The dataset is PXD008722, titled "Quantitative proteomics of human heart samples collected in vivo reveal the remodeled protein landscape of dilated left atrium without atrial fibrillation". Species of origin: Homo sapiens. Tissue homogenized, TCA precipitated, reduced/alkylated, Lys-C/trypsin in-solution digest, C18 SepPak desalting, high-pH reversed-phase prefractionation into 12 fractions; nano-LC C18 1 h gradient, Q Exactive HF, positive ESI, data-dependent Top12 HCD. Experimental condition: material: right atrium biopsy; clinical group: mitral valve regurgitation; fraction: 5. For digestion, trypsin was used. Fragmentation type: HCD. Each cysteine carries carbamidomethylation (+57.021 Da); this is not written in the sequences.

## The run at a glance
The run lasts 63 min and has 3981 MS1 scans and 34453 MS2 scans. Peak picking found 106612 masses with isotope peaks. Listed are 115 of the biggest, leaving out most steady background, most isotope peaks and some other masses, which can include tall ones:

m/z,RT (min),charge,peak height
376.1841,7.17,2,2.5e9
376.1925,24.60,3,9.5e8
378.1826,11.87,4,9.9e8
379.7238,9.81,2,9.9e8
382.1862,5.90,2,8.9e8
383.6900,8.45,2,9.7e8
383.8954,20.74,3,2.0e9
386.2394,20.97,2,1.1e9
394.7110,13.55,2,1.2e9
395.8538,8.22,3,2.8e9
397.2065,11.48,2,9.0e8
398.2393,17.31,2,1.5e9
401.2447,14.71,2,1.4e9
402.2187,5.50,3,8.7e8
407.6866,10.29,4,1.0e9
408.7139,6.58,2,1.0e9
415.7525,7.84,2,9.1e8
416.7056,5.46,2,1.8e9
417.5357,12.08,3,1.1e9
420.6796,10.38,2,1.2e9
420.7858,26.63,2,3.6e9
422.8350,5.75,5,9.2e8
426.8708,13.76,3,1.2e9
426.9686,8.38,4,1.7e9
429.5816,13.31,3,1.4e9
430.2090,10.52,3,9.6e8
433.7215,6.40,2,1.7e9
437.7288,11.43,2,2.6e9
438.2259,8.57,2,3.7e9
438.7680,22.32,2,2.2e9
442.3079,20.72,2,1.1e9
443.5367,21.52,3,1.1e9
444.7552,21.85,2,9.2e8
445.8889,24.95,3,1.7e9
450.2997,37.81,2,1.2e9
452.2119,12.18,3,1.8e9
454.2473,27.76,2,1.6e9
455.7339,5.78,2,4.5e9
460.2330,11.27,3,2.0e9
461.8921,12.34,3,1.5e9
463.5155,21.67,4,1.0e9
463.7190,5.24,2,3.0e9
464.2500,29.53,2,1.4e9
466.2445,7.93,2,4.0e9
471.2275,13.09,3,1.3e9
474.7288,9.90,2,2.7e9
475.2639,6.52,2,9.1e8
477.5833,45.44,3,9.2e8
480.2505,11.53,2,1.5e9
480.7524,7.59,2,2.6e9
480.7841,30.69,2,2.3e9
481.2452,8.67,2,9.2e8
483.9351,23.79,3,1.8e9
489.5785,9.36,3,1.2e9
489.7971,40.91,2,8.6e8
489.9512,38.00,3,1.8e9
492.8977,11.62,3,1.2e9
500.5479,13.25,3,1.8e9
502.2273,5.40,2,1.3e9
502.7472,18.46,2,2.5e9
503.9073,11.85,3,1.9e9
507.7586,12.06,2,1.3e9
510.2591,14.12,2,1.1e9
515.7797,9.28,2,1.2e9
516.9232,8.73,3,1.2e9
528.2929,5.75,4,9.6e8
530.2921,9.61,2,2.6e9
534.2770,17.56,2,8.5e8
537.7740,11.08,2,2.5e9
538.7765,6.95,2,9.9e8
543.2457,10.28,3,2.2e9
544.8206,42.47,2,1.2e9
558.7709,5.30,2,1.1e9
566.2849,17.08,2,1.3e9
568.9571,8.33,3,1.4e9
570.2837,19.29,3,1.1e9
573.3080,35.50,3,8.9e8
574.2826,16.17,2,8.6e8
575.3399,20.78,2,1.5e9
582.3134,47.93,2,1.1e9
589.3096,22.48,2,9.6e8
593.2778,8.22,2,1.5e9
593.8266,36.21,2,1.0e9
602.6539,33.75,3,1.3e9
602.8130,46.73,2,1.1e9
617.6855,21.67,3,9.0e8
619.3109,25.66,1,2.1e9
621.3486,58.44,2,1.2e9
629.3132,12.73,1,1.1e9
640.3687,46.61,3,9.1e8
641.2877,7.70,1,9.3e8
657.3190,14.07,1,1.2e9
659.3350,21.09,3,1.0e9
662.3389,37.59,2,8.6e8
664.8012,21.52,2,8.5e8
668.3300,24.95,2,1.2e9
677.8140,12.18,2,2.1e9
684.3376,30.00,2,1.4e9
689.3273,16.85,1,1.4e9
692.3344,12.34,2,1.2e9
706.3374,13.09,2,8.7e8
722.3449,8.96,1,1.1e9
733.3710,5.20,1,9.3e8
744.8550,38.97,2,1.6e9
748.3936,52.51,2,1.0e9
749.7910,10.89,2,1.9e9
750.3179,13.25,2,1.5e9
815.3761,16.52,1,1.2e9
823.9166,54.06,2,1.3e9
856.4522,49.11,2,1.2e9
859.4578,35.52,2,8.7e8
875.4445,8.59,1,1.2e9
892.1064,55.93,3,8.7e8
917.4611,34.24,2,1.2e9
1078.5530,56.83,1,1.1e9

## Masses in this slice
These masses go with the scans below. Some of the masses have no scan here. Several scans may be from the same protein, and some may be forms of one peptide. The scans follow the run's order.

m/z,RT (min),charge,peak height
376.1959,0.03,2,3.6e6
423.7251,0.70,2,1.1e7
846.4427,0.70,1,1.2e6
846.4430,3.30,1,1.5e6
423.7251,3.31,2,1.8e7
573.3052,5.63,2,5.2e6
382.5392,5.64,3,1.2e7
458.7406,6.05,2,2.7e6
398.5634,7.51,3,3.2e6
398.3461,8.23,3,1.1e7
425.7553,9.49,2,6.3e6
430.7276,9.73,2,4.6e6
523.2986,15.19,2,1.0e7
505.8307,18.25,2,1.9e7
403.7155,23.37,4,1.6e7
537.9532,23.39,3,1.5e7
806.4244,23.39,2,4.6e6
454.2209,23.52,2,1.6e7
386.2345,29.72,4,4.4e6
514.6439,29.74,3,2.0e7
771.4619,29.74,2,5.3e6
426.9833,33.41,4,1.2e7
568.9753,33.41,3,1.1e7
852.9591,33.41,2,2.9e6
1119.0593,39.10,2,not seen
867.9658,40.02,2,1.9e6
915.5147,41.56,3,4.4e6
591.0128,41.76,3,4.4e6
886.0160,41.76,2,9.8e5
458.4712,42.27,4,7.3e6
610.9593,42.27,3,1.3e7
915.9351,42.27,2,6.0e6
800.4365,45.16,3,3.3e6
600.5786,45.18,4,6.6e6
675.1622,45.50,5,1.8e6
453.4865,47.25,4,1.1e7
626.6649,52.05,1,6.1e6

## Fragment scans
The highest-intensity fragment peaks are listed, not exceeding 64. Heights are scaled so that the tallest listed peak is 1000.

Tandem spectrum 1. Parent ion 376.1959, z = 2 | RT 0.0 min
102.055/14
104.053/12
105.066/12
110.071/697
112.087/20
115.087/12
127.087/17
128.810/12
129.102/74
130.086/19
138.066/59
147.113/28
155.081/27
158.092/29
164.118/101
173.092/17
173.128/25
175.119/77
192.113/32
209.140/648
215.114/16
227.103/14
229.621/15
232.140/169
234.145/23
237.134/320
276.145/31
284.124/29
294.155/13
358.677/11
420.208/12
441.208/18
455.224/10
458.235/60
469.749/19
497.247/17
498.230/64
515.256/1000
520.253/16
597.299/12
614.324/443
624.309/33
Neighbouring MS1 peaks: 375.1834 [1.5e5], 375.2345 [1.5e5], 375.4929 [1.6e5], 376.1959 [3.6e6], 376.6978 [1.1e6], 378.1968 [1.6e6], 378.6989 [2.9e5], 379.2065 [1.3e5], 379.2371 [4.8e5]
Candidate: HVGPEGR
Probability correct: 99%
Assignments: E immonium (102.055); H immonium (110.071); R-NH3 immonium (112.087); GP-CO internal (127.087); GP internal (155.081); y1-NH3 (158.092); y1 (175.119); a2 (209.140); y2-NH3 (215.114); PE internal (227.103); y4++ (229.621); y2 (232.140); b2 (237.134); b3-H2O (276.145); GPE internal (284.124); b3 (294.155); y4-NH3 (441.208); y4 (458.235); y5-H2O (497.247); y5-NH3 (498.230); y5 (515.256); b5 (520.253); y6-NH3 (597.299); y6 (614.324)

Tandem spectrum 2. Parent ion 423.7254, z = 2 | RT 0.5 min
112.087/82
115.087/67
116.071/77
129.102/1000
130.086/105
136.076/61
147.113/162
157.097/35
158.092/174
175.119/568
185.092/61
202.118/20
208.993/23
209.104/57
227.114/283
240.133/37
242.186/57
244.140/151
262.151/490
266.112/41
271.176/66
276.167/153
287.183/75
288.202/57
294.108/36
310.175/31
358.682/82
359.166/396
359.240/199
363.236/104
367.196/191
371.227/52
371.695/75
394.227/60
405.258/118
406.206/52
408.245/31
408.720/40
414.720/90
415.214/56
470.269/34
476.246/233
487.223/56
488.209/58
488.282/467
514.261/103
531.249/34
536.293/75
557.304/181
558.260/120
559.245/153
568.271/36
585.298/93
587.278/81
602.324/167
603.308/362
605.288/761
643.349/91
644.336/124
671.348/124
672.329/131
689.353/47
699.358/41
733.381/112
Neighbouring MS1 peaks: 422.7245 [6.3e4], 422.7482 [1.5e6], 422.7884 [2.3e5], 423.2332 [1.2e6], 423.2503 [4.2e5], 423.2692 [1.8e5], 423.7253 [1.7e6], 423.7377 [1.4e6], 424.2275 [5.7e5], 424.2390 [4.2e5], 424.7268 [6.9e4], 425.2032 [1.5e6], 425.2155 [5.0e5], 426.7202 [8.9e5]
Candidate: RSDEALR
Probability correct: 85%
Alternatives: SRDEALR [10%]
Two adjacent residues could be the other way round.
Assignments, assuming the first: R-NH3 immonium (112.087); y1-NH3 (158.092); y1 (175.119); b2-NH3 (227.114); b2 (244.140); y2-NH3 (271.176); y2 (288.202); b3 (359.166); y3 (359.240); prec-H2O++ (414.720); prec-NH3++ (415.214); y4-H2O (470.269); b4 (488.209); y4 (488.282); a5 (531.249); b5 (559.245); y5-H2O (585.298); y5 (603.308); a6 (644.336); b6 (672.329)

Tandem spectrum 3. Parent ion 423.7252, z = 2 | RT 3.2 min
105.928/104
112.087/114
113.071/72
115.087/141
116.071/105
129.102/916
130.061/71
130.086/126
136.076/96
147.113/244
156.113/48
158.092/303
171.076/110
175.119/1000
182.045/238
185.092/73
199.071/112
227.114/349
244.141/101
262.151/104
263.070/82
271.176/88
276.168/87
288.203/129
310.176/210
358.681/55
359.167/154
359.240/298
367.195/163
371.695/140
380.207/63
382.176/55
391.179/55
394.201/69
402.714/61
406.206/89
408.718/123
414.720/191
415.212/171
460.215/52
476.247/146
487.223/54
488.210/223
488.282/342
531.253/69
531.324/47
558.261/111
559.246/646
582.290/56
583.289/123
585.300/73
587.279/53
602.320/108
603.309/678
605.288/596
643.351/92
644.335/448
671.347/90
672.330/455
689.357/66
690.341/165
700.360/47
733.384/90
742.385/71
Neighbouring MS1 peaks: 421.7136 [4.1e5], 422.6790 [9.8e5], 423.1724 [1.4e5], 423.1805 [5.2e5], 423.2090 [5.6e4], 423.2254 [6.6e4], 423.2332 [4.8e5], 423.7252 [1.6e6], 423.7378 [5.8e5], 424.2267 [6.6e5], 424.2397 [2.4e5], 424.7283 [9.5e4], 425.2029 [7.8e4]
Same precursor as scan 2, but 3 min later. The peaks in common include that scan's b4, b5, b6, y1, y2, y3, y4 and y5.
Candidate: RSDEALR
Probability correct: 99%
Assignments: R-NH3 immonium (112.087); y1-NH3 (158.092); y1 (175.119); b2-NH3 (227.114); b2 (244.141); y2-NH3 (271.176); y2 (288.203); b3 (359.167); y3 (359.240); prec-H2O++ (414.720); prec-NH3++ (415.212); a4 (460.215); b4 (488.210); y4 (488.282); a5 (531.253); b5 (559.246); y5-H2O (585.300); y5 (603.309); a6 (644.335); b6 (672.330); y6 (690.341)

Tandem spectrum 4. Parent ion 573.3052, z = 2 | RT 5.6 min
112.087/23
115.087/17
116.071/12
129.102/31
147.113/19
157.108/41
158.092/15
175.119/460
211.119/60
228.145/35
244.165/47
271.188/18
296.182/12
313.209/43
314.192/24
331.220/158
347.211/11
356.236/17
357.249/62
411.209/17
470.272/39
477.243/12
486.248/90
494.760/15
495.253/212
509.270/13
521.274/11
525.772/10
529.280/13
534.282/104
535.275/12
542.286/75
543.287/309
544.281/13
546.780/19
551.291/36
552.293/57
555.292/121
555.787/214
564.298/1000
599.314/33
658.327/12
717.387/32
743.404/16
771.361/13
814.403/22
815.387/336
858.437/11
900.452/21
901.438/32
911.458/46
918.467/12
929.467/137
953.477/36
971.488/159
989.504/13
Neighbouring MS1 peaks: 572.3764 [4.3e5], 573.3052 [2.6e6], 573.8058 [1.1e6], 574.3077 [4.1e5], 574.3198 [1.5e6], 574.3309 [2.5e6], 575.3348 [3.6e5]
Candidate: ARLEETDRR
Probability correct: 99%
Assignments: R-NH3 immonium (112.087); y1-H2O (157.108); y1-NH3 (158.092); y1 (175.119); b2-NH3 (211.119); b2 (228.145); y2-H2O (313.209); y2-NH3 (314.192); y2 (331.220); b4 (470.272); b8-H2O++ (477.243); b8++ (486.248); y4-H2O (529.280); prec-H2O++ (564.298); b5 (599.314); y5-H2O (658.327); b7 (815.387); y7-H2O (900.452); y7-NH3 (901.438); y7 (918.467); b8-H2O (953.477); b8 (971.488)

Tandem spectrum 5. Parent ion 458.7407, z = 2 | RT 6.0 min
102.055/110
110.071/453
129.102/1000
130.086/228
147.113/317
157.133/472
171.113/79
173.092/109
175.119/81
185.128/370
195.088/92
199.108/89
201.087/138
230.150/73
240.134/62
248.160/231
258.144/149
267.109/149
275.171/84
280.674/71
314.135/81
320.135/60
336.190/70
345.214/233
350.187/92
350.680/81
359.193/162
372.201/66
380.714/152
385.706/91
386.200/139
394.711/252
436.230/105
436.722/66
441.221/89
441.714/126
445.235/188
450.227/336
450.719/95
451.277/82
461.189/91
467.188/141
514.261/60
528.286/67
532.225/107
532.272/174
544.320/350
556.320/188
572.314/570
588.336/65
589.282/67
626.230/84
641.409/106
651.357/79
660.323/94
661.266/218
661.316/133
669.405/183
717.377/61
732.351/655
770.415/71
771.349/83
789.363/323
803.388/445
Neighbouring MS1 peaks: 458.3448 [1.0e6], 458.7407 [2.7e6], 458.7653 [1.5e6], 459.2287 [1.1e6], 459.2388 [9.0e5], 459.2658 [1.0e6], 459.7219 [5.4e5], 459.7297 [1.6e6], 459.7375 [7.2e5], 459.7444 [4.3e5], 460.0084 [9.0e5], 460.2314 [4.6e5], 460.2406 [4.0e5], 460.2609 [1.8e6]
Candidate: LAAEEQQK
Probability correct: 99%
Assignments: E immonium (102.055); y1-H2O (129.102); y1-NH3 (130.086); y1 (147.113); a2 (157.133); b2 (185.128); y2-NH3 (258.144); y2 (275.171); y3-NH3 (386.200); prec-NH3++ (450.227); y4-H2O (514.261); y4 (532.272); y5 (661.316); y6 (732.351); y7 (803.388)

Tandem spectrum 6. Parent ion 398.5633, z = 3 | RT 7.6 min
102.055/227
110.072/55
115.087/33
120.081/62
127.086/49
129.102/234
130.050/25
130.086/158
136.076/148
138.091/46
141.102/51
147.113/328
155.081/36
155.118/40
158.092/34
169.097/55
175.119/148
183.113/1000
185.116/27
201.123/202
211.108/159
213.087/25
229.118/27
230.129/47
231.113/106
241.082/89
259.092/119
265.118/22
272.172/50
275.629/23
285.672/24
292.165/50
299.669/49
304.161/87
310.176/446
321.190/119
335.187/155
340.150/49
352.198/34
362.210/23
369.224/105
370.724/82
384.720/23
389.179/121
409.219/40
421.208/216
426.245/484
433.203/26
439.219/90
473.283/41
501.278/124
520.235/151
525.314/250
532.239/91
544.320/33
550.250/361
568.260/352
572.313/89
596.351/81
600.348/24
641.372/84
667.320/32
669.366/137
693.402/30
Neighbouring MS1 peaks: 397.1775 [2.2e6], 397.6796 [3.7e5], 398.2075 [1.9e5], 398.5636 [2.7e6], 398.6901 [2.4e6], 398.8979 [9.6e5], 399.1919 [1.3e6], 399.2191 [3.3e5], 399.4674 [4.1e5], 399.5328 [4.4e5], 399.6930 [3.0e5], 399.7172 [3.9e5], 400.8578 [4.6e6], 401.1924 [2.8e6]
Candidate: RKSEPAVGPPR
Probability correct: 99%
Assignments: E immonium (102.055); y1-NH3 (158.092); y1 (175.119); y3++ (185.116); y2 (272.172); b5++ (299.669); b6++ (335.187); y3-NH3 (352.198); y3 (369.224); b7++ (384.720); y4-NH3 (409.219); y4 (426.245); a4 (473.283); b4 (501.278); y5 (525.314); y6 (596.351); a6 (641.372); b6 (669.366); y7 (693.402)

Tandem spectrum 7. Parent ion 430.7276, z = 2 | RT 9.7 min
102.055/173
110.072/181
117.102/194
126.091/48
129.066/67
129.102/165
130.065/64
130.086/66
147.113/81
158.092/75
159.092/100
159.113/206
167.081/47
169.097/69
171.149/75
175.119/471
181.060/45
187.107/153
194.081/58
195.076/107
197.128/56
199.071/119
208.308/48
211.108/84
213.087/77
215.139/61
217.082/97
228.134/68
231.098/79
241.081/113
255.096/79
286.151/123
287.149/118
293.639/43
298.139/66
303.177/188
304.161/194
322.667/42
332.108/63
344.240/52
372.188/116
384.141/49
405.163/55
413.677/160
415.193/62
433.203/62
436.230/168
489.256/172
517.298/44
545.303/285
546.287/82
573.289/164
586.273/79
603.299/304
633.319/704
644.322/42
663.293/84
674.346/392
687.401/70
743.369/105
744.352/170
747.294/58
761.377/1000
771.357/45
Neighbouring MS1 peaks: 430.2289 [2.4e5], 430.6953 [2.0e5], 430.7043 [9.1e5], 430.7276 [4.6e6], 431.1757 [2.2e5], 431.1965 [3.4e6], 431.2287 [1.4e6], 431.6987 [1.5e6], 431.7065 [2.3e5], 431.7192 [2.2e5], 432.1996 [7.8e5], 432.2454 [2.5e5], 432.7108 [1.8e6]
Candidate: VQSLEER
Probability correct: 99%
Assignments: E immonium (102.055); y1-NH3 (158.092); y1 (175.119); b2-NH3 (211.108); b2 (228.134); y2-H2O (286.151); b3-NH3 (298.139); y2 (304.161); y6-H2O++ (372.188); y3-H2O (415.193); y3 (433.203); y4 (546.287); y5 (633.319); y6-H2O (743.369); y6-NH3 (744.352); y6 (761.377)

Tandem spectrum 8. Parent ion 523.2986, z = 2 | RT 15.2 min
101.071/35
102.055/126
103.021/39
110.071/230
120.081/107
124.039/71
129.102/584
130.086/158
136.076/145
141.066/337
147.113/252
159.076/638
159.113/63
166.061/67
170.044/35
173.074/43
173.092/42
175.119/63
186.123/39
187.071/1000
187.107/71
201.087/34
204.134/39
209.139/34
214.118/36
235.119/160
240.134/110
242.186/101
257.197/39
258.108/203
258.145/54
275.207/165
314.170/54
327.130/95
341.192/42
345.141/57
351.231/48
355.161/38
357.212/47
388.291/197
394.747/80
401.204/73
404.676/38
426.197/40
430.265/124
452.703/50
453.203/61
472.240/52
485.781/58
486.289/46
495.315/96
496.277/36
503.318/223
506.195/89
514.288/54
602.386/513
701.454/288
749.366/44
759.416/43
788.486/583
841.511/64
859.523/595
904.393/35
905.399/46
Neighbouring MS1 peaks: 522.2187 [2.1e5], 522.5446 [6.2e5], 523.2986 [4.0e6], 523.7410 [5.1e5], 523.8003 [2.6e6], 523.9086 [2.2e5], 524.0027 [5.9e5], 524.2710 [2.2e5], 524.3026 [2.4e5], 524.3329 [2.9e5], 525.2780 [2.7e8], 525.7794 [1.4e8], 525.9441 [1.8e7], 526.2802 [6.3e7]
Candidate: GEASVVDLKK
Probability correct: 99%
Assignments: E immonium (102.055); y1-H2O (129.102); y1-NH3 (130.086); y1 (147.113); a2 (159.076); SV-CO internal (159.113); EA-CO internal (173.092); b2 (187.071); SV internal (187.107); EA internal (201.087); ASV-H2O internal (240.134); LK internal (242.186); y2-H2O (257.197); b3 (258.108); ASV internal (258.145); y2 (275.207); VVD internal (314.170); b4-H2O (327.130); b4 (345.141); y6++ (351.231); DLK internal (357.212); y3 (388.291); y7++ (394.747); SVVD internal (401.204); b5-H2O (426.197); y8++ (430.265); y9-H2O++ (485.781); y4-NH3 (486.289); y4 (503.318); prec-H2O++ (514.288); y5 (602.386); y6 (701.454); y7 (788.486); y8-H2O (841.511); y8 (859.523)

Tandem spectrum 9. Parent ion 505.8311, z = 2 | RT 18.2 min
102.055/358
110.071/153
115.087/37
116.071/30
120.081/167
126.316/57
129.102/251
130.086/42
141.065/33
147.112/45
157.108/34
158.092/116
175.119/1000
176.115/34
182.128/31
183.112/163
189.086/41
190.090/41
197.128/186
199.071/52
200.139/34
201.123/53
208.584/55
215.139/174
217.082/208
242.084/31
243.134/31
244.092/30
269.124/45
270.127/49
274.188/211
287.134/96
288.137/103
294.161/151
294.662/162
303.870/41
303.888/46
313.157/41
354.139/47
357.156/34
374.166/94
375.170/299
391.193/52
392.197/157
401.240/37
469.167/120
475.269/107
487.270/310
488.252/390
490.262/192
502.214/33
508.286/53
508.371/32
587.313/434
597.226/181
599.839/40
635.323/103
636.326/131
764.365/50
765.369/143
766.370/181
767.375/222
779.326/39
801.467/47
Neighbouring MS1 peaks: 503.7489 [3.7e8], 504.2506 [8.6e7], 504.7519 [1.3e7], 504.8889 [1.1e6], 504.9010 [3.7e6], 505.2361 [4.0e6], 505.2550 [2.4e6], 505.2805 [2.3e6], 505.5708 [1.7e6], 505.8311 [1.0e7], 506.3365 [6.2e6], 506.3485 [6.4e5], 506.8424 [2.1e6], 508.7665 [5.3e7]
Candidate: unidentified

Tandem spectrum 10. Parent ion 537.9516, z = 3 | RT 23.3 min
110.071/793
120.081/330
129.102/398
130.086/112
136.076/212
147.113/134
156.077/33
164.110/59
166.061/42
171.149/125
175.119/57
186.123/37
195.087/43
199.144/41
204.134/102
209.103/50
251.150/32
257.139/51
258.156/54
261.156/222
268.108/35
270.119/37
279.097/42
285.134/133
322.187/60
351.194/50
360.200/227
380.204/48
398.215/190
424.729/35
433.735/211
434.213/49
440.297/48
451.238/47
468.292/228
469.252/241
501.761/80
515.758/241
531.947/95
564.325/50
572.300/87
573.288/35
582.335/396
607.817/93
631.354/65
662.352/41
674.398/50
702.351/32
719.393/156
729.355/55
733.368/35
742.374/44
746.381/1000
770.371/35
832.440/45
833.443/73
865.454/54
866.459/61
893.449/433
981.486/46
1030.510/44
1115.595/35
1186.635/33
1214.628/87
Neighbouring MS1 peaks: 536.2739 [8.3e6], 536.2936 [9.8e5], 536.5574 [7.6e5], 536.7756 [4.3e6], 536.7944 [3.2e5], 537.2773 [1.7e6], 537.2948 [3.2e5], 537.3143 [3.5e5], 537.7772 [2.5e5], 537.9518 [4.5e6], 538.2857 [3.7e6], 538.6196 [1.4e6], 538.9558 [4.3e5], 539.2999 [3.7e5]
Candidate: RTPLYDFHLAHGGK
Probability correct: 99%
Assignments: H immonium (110.071); F immonium (120.081); y1-H2O (129.102); y1-NH3 (130.086); Y immonium (136.076); y1 (147.113); y2-H2O (186.123); HG internal (195.087); y2 (204.134); AH internal (209.103); HL internal (251.150); FH-CO internal (257.139); b2 (258.156); y3 (261.156); YD internal (279.097); FH internal (285.134); HLA internal (322.187); y7++ (360.200); y4-H2O (380.204); y4 (398.215); y8++ (433.735); a4 (440.297); b4 (468.292); y5 (469.252); b8++ (515.758); prec-H2O+++ (531.947); b9++ (572.300); y6 (582.335); b10++ (607.817); b5 (631.354); y7 (719.393); b6-NH3 (729.355); b13++ (733.368); b6 (746.381); a7 (865.454); y8 (866.459); b7 (893.449); y9 (981.486); b8 (1030.510); a10 (1186.635); b10 (1214.628)

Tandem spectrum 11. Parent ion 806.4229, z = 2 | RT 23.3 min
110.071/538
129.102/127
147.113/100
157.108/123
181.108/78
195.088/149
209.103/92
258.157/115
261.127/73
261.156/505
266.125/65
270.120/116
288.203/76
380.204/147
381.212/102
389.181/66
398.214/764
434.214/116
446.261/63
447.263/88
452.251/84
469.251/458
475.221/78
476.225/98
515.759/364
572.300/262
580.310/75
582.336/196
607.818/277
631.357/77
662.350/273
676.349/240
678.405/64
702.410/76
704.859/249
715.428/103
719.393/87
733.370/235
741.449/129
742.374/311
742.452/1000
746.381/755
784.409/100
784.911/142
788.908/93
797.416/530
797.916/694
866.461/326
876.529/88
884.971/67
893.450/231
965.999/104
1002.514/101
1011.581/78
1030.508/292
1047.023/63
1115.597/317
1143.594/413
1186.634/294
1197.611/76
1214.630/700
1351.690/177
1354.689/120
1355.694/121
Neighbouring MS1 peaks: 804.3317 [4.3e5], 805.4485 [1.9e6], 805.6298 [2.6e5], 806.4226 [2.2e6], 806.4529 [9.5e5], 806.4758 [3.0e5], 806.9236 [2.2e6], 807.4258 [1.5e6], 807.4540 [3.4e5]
Same neutral mass as scan 10, at another charge and at about the same time. The peaks in common include scan 10's b13++, y1, y3, y4, y5, y6, y7 and y8.
Candidate: RTPLYDFHLAHGGK
Probability correct: 99%
Assignments: H immonium (110.071); y1-H2O (129.102); y1 (147.113); AH-CO internal (181.108); HG internal (195.088); AH internal (209.103); b2 (258.157); y3 (261.156); AHG internal (266.125); y4-H2O (380.204); y4 (398.214); y5 (469.251); b8++ (515.759); b9++ (572.300); y6 (582.336); b10++ (607.818); b5 (631.357); b11++ (676.349); b12++ (704.859); y7 (719.393); b13++ (733.370); b6 (746.381); prec-H2O++ (797.416); prec-NH3++ (797.916); y8 (866.461); b7 (893.450); a8 (1002.514); b8 (1030.508); a9 (1115.597); b9 (1143.594); a10 (1186.634); b10-NH3 (1197.611); b10 (1214.630); b11 (1351.690); y12 (1354.689); y12 13C (1355.694)

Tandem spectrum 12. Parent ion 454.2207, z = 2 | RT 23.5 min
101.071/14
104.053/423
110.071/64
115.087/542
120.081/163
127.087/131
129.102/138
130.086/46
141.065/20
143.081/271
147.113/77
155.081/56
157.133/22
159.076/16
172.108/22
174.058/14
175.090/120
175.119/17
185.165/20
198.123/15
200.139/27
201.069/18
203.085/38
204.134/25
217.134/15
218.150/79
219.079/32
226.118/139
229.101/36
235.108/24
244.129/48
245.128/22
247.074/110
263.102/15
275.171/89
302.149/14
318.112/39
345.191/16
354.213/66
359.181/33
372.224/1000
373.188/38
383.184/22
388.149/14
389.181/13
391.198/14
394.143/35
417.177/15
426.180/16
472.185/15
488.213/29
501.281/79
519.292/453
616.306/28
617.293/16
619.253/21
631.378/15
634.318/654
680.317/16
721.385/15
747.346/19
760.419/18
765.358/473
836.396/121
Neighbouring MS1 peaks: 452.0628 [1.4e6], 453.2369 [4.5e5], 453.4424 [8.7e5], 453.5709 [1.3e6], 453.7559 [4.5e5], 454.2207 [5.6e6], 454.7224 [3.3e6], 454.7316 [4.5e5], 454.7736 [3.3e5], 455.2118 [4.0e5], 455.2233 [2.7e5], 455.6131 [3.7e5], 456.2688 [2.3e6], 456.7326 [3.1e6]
Candidate: AAMDFPGAK
Probability correct: 99%
Assignments: M immonium (104.053); a2 (115.087); F immonium (120.081); PG-CO internal (127.087); y1-H2O (129.102); y1-NH3 (130.086); b2 (143.081); y1 (147.113); PG internal (155.081); AM-CO internal (175.090); y2-H2O (200.139); AM internal (203.085); FP-CO internal (217.134); y2 (218.150); MD-CO internal (219.079); PGA internal (226.118); DF-CO internal (235.108); FP internal (245.128); MD internal (247.074); DF internal (263.102); y3 (275.171); FPG internal (302.149); AMD internal (318.112); y4-H2O (354.213); y4 (372.224); FPGA internal (373.188); y7++ (383.184); MDF internal (394.143); DFPG internal (417.177); y5 (519.292); y6-H2O (616.306); y6-NH3 (617.293); y6 (634.318); y7-H2O (747.346); y7 (765.358); y8 (836.396)

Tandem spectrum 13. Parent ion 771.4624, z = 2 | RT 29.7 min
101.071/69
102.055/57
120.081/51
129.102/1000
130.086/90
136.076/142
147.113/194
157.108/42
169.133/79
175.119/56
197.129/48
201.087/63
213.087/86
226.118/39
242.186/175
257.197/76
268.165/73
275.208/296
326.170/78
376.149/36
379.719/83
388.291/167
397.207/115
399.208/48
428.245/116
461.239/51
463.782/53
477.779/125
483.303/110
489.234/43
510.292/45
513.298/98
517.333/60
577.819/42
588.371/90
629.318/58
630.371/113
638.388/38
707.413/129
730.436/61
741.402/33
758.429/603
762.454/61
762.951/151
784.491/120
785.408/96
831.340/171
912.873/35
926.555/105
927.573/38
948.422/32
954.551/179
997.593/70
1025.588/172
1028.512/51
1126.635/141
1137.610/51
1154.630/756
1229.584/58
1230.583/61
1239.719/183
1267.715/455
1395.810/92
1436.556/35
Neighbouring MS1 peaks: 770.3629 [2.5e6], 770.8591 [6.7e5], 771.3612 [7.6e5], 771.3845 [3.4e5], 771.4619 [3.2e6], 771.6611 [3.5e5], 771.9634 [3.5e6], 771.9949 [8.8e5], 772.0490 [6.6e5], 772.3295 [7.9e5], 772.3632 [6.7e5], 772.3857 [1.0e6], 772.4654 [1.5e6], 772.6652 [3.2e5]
Candidate: RNVIFQPVAELKK
Probability correct: 99%
Assignments: Q immonium (101.071); E immonium (102.055); F immonium (120.081); y1-H2O (129.102); y1-NH3 (130.086); y1 (147.113); PV-CO internal (169.133); PV internal (197.129); AE internal (201.087); QP internal (226.118); LK internal (242.186); y2-H2O (257.197); PVA internal (268.165); y2 (275.208); b6++ (379.719); y3 (388.291); PVAE internal (397.207); b7++ (428.245); b8++ (477.779); b4 (483.303); PVAEL internal (510.292); b9++ (513.298); y4 (517.333); b10++ (577.819); y5 (588.371); b5 (630.371); PVAELK internal (638.388); a6 (730.436); b6-NH3 (741.402); b6 (758.429); prec-H2O++ (762.454); prec-NH3++ (762.951); y7 (784.491); a8 (926.555); b8 (954.551); a9 (997.593); b9 (1025.588); a10 (1126.635); b10-NH3 (1137.610); b10 (1154.630); a11 (1239.719); b11 (1267.715); b12 (1395.810)
Probable co-eluting peptide: LAQSNGWGVMVSHR/2 at m/z 771.39, with y1 (175.119); y3 (399.208); y5 (629.318); y7 (785.408); y9 (1028.512); y11 (1229.584)

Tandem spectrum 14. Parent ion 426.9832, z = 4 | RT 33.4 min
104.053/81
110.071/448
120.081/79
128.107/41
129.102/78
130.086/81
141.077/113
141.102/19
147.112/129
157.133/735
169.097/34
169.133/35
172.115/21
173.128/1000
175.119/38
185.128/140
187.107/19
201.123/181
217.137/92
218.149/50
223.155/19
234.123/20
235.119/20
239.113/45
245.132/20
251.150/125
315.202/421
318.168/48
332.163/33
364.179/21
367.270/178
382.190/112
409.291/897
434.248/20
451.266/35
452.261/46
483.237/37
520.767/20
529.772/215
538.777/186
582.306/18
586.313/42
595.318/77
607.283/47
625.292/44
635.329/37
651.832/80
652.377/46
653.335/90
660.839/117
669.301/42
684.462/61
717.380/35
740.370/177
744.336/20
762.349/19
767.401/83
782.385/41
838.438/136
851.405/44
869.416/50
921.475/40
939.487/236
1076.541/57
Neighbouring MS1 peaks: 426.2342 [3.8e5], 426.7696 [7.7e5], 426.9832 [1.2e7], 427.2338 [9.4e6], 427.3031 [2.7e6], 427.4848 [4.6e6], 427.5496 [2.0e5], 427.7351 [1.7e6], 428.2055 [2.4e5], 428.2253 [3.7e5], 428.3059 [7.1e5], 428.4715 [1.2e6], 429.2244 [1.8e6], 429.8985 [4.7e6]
Candidate: ALSLMLHTADISHPAK
Probability correct: 99%
Assignments: M immonium (104.053); H immonium (110.071); y1-H2O (129.102); y1-NH3 (130.086); PA-CO internal (141.102); y1 (147.112); a2 (157.133); PA internal (169.097); b2 (185.128); y2-NH3 (201.123); LM-CO internal (217.137); y2 (218.149); LH-CO internal (223.155); HP internal (235.119); HT internal (239.113); LM internal (245.132); LH internal (251.150); y3 (315.202); SLM internal (332.163); MLH internal (382.190); y4-H2O (434.248); y4 (452.261); MLHT internal (483.237); y10-H2O++ (529.772); y10++ (538.777); y11-H2O++ (586.313); y11++ (595.318); y12-H2O++ (651.832); y6 (652.377); y12++ (660.839); y13++ (717.380); y7 (767.401); y8 (838.438); y9-H2O (921.475); y9 (939.487); y10 (1076.541)

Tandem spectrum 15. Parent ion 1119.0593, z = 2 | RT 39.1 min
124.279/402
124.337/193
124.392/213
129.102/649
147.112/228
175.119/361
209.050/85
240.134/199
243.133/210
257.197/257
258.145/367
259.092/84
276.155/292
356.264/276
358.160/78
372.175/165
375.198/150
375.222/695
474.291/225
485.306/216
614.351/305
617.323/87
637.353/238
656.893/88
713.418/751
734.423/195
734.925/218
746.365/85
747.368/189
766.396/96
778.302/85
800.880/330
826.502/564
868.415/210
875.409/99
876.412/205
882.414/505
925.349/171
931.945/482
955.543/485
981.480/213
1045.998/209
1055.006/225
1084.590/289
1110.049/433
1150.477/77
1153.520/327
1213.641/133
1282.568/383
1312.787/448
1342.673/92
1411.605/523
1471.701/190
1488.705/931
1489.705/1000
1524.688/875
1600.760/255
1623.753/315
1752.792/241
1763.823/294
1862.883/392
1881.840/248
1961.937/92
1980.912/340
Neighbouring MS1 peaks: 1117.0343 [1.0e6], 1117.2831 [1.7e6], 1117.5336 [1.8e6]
Candidate: KKVEEVLEEEEEEYVVEK
Probability correct: 99%
Assignments: y1-H2O (129.102); y1 (147.112); LE internal (243.133); b2 (257.197); y2-H2O (258.145); EE internal (259.092); y2 (276.155); b3 (356.264); VEE internal (358.160); LEE internal (372.175); y3 (375.222); y4 (474.291); b4 (485.306); b5 (614.351); y5 (637.353); b6 (713.418); y6 (766.396); b13++ (800.880); b7 (826.502); b14++ (882.414); b15++ (931.945); b8 (955.543); b16++ (981.480); b17++ (1045.998); y17++ (1055.006); b9 (1084.590); prec-H2O++ (1110.049); y9 (1153.520); y10 (1282.568); b11 (1342.673); y11 (1411.605); b12 (1471.701); y12 (1524.688); b13 (1600.760); y13 (1623.753); y14 (1752.792); b14 (1763.823); b15 (1862.883); y15 (1881.840); b16 (1961.937); y16 (1980.912)

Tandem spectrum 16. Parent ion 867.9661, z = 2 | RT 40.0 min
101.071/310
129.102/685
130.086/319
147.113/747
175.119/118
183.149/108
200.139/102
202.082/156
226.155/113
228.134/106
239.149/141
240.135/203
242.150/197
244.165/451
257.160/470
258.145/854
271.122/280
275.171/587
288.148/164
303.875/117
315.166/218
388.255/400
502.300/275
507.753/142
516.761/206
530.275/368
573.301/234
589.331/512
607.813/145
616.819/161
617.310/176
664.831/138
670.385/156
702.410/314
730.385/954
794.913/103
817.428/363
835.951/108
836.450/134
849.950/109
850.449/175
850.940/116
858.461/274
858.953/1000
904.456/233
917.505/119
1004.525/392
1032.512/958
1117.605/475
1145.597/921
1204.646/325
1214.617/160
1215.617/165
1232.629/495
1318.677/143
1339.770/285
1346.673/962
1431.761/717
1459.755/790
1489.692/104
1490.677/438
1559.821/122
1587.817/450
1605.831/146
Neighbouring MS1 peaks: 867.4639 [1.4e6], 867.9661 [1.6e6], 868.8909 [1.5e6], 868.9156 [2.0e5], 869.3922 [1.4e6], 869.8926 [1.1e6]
Candidate: unassigned

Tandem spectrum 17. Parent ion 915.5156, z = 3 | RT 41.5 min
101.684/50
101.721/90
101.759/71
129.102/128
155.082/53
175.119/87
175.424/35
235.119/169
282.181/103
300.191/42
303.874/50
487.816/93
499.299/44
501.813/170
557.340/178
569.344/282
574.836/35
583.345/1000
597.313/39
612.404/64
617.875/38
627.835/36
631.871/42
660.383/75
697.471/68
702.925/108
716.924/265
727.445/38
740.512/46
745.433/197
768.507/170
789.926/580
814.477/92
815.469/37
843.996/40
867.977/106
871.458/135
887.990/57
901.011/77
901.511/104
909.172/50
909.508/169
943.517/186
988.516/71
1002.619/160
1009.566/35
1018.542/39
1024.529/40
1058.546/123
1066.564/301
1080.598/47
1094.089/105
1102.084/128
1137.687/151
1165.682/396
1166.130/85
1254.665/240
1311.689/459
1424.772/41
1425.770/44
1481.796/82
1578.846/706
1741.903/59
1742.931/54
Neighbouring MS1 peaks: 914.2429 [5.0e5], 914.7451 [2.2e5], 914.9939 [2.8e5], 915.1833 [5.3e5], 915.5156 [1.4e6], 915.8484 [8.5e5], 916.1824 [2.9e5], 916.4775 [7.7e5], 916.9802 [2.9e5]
Candidate: RVTVIKAPHYPGIGPVDESGIPTAIR selected as M+1
Probability correct: 99%
Assignments: PG internal (155.082); y1 (175.119); PH internal (235.119); VTV-H2O internal (282.181); VTV internal (300.191); b9++ (501.813); y5 (557.340); b10-NH3++ (574.836); b10++ (583.345); y12++ (627.835); b11++ (631.871); b12++ (660.383); b6 (697.471); b13++ (716.924); y7 (727.445); a7 (740.512); b14++ (745.433); b7 (768.507); y16++ (789.926); y8 (814.477); y17++ (871.458); b17++ (901.011); b17++ 13C (901.511); prec-H2O+++ (909.172); prec-NH3+++ (909.508); y9 (943.517); y19++ (988.516); b9 (1002.619); y10 (1058.546); b21++ (1094.089); a10 (1137.687); b10 (1165.682); y12 (1254.665); y13 (1311.689); y14 (1424.772); y14 13C (1425.770); y15 (1481.796); y16 (1578.846); y17 (1741.903)

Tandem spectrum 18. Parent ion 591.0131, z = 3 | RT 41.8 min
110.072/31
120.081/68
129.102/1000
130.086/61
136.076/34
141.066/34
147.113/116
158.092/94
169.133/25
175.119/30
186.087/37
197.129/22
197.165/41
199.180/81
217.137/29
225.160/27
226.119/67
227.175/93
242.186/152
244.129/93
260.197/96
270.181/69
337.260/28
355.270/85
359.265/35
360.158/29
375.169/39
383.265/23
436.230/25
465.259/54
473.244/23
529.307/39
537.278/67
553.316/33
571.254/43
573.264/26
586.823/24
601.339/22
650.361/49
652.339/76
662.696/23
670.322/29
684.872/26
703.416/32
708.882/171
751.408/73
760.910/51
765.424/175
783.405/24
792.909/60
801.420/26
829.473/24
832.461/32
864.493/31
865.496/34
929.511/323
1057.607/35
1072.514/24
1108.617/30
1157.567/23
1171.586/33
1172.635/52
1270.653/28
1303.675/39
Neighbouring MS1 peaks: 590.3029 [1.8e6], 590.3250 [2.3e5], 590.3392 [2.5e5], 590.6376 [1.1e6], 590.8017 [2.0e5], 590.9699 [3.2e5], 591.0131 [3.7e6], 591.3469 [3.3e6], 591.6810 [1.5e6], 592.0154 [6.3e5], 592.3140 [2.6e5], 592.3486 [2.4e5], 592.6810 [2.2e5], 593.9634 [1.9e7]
Candidate: LKILMDKPEMNVVLK
Probability correct: 99%
Assignments: y1-H2O (129.102); y1-NH3 (130.086); y1 (147.113); b3-H2O++ (169.133); b2-NH3 (225.160); b2 (242.186); y2 (260.197); b3-H2O (337.260); b3 (355.270); y3 (359.265); LMD internal (360.158); MDK internal (375.169); y8++ (465.259); ILMD internal (473.244); y9++ (529.307); y14+++ (553.316); PEMNV internal (571.254); y10++ (586.823); y11++ (652.339); PEMNVV internal (670.322); y6 (703.416); y12++ (708.882); y13++ (765.424); y14++ (829.473); y7 (832.461); y8 (929.511); y9 (1057.607); y10 (1172.635); y11 (1303.675)
Probable co-eluting peptide: NASEM(+15.99)IDKLTLTFNR/3 at m/z 590.30, with y1 (175.119); b2 (186.087); y3 (436.230); y4 (537.278); y5 (650.361); y6 (751.408); y7 (864.493)

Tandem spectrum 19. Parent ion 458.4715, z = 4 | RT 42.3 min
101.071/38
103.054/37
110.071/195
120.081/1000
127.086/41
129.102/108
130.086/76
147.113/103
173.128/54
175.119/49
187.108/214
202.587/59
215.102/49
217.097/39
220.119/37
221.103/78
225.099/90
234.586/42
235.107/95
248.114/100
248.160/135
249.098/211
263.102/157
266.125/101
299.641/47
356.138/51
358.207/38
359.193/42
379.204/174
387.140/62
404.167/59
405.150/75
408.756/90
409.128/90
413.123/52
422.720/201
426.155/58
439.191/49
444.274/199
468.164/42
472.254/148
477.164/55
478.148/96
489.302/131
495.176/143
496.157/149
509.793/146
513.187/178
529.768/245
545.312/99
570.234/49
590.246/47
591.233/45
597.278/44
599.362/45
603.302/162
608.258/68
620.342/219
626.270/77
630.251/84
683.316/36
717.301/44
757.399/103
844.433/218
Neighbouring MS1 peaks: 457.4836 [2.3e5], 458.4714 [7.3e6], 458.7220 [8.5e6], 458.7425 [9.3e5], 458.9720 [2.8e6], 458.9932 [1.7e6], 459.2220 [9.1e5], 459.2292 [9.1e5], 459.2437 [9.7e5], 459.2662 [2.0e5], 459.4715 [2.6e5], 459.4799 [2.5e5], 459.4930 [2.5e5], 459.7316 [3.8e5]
Candidate: QHCSLFDVSHMLQTK
Probability correct: 99%
Assignments: a1 (101.071); H immonium (110.071); F immonium (120.081); y1-H2O (129.102); y1-NH3 (130.086); y1 (147.113); VS internal (187.108); DV internal (215.102); SH internal (225.099); FD-CO internal (235.107); b2-H2O (248.114); y2 (248.160); b2-NH3 (249.098); FD internal (263.102); b2 (266.125); SHM internal (356.138); y3-H2O (358.207); y3-NH3 (359.193); y6++ (379.204); b3-NH3 (409.128); y7++ (422.720); b3 (426.155); DVSH internal (439.191); y8++ (472.254); y4 (489.302); b4-H2O (495.176); b4-NH3 (496.157); b4 (513.187); y9++ (529.768); y10++ (603.302); b5-H2O (608.258); y5 (620.342); b5 (626.270); y6 (757.399); y7 (844.433)

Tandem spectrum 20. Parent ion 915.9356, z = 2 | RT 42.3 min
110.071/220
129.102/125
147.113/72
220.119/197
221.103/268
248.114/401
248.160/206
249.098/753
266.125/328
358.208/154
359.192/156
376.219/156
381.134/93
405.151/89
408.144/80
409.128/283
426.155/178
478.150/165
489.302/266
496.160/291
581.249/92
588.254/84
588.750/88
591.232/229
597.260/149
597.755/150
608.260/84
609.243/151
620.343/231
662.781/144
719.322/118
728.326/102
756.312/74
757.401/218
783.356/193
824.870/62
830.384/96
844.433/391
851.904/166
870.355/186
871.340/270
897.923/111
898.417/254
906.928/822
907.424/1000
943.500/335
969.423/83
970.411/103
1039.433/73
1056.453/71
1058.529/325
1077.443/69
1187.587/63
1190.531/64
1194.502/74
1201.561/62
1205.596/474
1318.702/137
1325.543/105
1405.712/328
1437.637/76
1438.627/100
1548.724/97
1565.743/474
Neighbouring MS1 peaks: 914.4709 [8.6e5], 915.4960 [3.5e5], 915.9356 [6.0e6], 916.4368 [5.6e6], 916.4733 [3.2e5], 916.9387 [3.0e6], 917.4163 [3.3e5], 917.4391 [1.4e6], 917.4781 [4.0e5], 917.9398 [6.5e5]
Same neutral mass as scan 19, at another charge and at about the same time. Shared peaks include that scan's b2, b3, y1, y2, y4, y5, y6 and y7.
Candidate: QHCSLFDVSHMLQTK
Probability correct: 99%
Assignments: H immonium (110.071); y1-H2O (129.102); y1 (147.113); b2-H2O (248.114); y2 (248.160); b2-NH3 (249.098); b2 (266.125); y3-H2O (358.208); y3-NH3 (359.192); y3 (376.219); b3-H2O (408.144); b3-NH3 (409.128); b3 (426.155); y4 (489.302); b4-NH3 (496.160); b10-H2O++ (597.260); b10-NH3++ (597.755); b5-H2O (608.260); b5-NH3 (609.243); y5 (620.343); b11-H2O++ (662.781); b12-H2O++ (719.322); b12++ (728.326); b6-NH3 (756.312); y6 (757.401); b13-H2O++ (783.356); y7 (844.433); y14++ (851.904); b7-H2O (870.355); b7-NH3 (871.340); prec-H2O++ (906.928); prec-NH3++ (907.424); y8 (943.500); b8-H2O (969.423); b8-NH3 (970.411); b9-H2O (1056.453); y9 (1058.529); y10-H2O (1187.587); b10-NH3 (1194.502); y10 (1205.596); b11-NH3 (1325.543); y12 (1405.712); b12-H2O (1437.637); b12-NH3 (1438.627); y13-NH3 (1548.724); y13 (1565.743)

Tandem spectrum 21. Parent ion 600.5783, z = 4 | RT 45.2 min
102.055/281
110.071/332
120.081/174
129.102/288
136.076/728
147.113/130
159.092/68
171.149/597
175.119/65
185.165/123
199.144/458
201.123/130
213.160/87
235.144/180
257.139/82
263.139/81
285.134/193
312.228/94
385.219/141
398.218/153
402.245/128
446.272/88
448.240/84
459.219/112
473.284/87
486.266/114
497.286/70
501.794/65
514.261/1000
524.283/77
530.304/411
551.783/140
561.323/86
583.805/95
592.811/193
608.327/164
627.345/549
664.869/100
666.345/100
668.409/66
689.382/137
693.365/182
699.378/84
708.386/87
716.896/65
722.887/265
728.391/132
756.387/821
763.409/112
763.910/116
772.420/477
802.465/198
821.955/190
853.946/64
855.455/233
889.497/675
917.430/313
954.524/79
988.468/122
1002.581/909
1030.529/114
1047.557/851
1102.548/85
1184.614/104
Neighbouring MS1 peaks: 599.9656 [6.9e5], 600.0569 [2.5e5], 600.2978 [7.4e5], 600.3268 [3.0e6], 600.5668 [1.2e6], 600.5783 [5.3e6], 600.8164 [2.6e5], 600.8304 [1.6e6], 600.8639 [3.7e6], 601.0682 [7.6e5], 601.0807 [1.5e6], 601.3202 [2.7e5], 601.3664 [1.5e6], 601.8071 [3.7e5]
Candidate: RDLEIEVVLFHPNYNINGKK selected as M+1
Probability correct: 99%
Assignments: E immonium (102.055); H immonium (110.071); F immonium (120.081); y1-H2O (129.102); Y immonium (136.076); y1 (147.113); VV-CO internal (171.149); VL-CO internal (185.165); VV internal (199.144); VL internal (213.160); FH-CO internal (257.139); FH internal (285.134); VVL internal (312.228); b3 (385.219); LFH internal (398.218); y4 (446.272); a4 (486.266); VLFH internal (497.286); b4 (514.261); y9++ (524.283); y10++ (592.811); b5 (627.345); y11++ (666.345); y12++ (722.887); a6 (728.391); b6 (756.387); y13-NH3++ (763.910); y13++ (772.420); y14++ (821.955); b7 (855.455); b8 (954.524); y9-NH3 (1030.529); y9 (1047.557); y10 (1184.614)

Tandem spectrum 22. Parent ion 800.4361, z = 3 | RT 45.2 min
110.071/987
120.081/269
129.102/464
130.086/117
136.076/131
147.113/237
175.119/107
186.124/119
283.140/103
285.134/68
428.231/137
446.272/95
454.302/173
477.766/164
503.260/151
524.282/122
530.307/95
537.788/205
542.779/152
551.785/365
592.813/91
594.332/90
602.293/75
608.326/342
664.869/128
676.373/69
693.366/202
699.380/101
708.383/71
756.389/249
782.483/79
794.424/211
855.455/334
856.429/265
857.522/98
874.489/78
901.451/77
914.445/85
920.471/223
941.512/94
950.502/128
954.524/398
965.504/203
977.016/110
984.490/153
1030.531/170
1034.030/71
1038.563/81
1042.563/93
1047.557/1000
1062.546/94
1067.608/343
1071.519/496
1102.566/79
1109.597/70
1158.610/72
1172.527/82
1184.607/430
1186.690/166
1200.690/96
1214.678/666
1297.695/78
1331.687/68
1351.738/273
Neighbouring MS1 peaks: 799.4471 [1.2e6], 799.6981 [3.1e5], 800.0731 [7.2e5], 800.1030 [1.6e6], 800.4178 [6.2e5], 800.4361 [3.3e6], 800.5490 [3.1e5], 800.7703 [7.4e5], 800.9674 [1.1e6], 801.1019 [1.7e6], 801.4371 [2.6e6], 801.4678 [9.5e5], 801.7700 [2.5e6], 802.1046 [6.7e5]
Candidate: RDLEIEVVLFHPNYNINGKK selected as M+1
Probability correct: 99%
Assignments: H immonium (110.071); F immonium (120.081); y1-H2O (129.102); y1-NH3 (130.086); Y immonium (136.076); y1 (147.113); GK internal (186.124); FH internal (285.134); b7++ (428.231); y4 (446.272); b8++ (477.766); y9++ (524.282); y10++ (592.813); PNYNI internal (602.293); b11++ (676.373); b6 (756.389); prec-NH3+++ (794.424); b7 (855.455); b15++ (920.471); y8 (950.502); b8 (954.524); b16++ (977.016); y9-NH3 (1030.531); b17++ (1034.030); y9 (1047.557); b18++ (1062.546); b9 (1067.608); y10 (1184.607); b10 (1214.678); y11 (1331.687); b11 (1351.738)

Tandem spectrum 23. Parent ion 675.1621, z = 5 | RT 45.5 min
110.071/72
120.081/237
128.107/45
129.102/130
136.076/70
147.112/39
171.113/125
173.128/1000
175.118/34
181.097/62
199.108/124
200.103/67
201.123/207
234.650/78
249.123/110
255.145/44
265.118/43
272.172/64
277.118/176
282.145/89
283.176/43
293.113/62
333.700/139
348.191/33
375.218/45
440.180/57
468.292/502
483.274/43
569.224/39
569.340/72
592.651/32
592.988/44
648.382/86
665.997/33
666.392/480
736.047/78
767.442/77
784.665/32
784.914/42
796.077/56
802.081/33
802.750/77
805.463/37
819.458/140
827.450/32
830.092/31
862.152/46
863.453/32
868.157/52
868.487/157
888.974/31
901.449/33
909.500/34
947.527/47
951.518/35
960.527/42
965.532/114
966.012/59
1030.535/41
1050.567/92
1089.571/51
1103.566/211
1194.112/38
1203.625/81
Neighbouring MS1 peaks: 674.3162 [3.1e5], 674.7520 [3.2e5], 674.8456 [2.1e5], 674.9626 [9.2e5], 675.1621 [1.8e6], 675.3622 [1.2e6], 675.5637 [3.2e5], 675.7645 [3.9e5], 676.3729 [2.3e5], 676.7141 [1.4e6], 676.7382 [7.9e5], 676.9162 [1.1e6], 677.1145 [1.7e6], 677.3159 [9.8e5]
Candidate: SIFEYEPGKSSILQHERPPPLPTTPTPVPR selected as M+1
Probability correct: 90%
Assignments: H immonium (110.071); F immonium (120.081); Y immonium (136.076); PT-CO internal (171.113); a2 (173.128); y1 (175.118); PT-H2O internal (181.097); PT internal (199.108); b2 (201.123); y4++ (234.650); FE-CO internal (249.123); y2-NH3 (255.145); EY-CO internal (265.118); y2 (272.172); FE internal (277.118); PGK internal (283.176); EY internal (293.113); y6++ (333.700); b3 (348.191); y7-H2O++ (375.218); FEY internal (440.180); y4 (468.292); y9++ (483.274); FEYE internal (569.224); y5 (569.340); y6-H2O (648.382); y6 (666.392); y7 (767.442); b21+++ (802.750); y15-NH3++ (819.458); y24+++ (868.157); y8 (868.487); y9-H2O (947.527); y17-H2O++ (951.518); y17++ (960.527); y9 (965.532); b21++ (1203.625)

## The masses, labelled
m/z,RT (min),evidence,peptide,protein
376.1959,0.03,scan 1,HVGPEGR,TBC1D17
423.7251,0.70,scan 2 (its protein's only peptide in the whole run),RSDEALR,KCNS1 (rests on one peptide)
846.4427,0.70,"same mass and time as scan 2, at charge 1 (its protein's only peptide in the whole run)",RSDEALR,KCNS1 (rests on one peptide)
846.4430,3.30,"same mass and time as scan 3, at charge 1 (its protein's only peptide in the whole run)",RSDEALR,KCNS1 (rests on one peptide)
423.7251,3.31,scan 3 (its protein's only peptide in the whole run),RSDEALR,KCNS1 (rests on one peptide)
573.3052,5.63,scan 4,ARLEETDRR,QARS1
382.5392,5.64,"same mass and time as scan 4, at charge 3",ARLEETDRR,QARS1
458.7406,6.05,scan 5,LAAEEQQK,PDE1C
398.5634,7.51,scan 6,RKSEPAVGPPR,SORBS2
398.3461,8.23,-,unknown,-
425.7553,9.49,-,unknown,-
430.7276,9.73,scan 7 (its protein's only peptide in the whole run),VQSLEER,EMILIN3 (rests on one peptide)
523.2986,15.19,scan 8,GEASVVDLKK,PDE1C
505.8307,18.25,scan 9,unknown,-
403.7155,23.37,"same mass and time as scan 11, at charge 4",RTPLYDFHLAHGGK,AMT
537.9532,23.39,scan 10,RTPLYDFHLAHGGK,AMT
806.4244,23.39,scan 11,RTPLYDFHLAHGGK,AMT
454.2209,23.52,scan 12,AAMDFPGAK,AMT
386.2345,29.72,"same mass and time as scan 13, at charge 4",RNVIFQPVAELKK,PFKP
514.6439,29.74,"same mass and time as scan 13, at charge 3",RNVIFQPVAELKK,PFKP
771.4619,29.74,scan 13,RNVIFQPVAELKK,PFKP
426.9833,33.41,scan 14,ALSLMLHTADISHPAK,PDE1C
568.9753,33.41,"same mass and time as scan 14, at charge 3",ALSLMLHTADISHPAK,PDE1C
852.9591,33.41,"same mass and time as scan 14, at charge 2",ALSLMLHTADISHPAK,PDE1C
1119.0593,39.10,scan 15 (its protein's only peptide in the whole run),KKVEEVLEEEEEEYVVEK,CBX1 (rests on one peptide)
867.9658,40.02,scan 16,unknown,-
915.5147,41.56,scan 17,RVTVIKAPHYPGIGPVDESGIPTAIR selected as M+1,SORBS2
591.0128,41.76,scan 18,LKILMDKPEMNVVLK,NPEPPS
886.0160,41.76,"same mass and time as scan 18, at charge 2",LKILMDKPEMNVVLK,NPEPPS
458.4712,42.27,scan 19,QHCSLFDVSHMLQTK,AMT
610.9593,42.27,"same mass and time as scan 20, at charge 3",QHCSLFDVSHMLQTK,AMT
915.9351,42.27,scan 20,QHCSLFDVSHMLQTK,AMT
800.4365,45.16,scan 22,RDLEIEVVLFHPNYNINGKK selected as M+1,CFB
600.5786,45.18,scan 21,RDLEIEVVLFHPNYNINGKK selected as M+1,CFB
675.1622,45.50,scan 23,SIFEYEPGKSSILQHERPPPLPTTPTPVPR selected as M+1,a variant or close relative of SORBS2
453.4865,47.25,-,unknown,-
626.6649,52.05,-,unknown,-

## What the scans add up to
- Scans 5, 8 and 14: 3 peptides of Dual specificity calcium/calmodulin-dependent 3',5'-cyclic nucleotide phosphodiesterase 1C (PDE1C, Q14123). These scans cover residues 54-63, 367-382 and 541-548 of its 709 residues.
- Scans 6, 17 and 23: 3 peptides of Sorbin and SH3 domain-containing protein 2 (SORBS2, O94875) or of its close relatives.
- Scans 10, 11, 12, 19 and 20: 3 peptides of Aminomethyltransferase, mitochondrial (AMT, P48728). These scans cover residues 35-48, 74-88 and 298-306 of its 403 residues.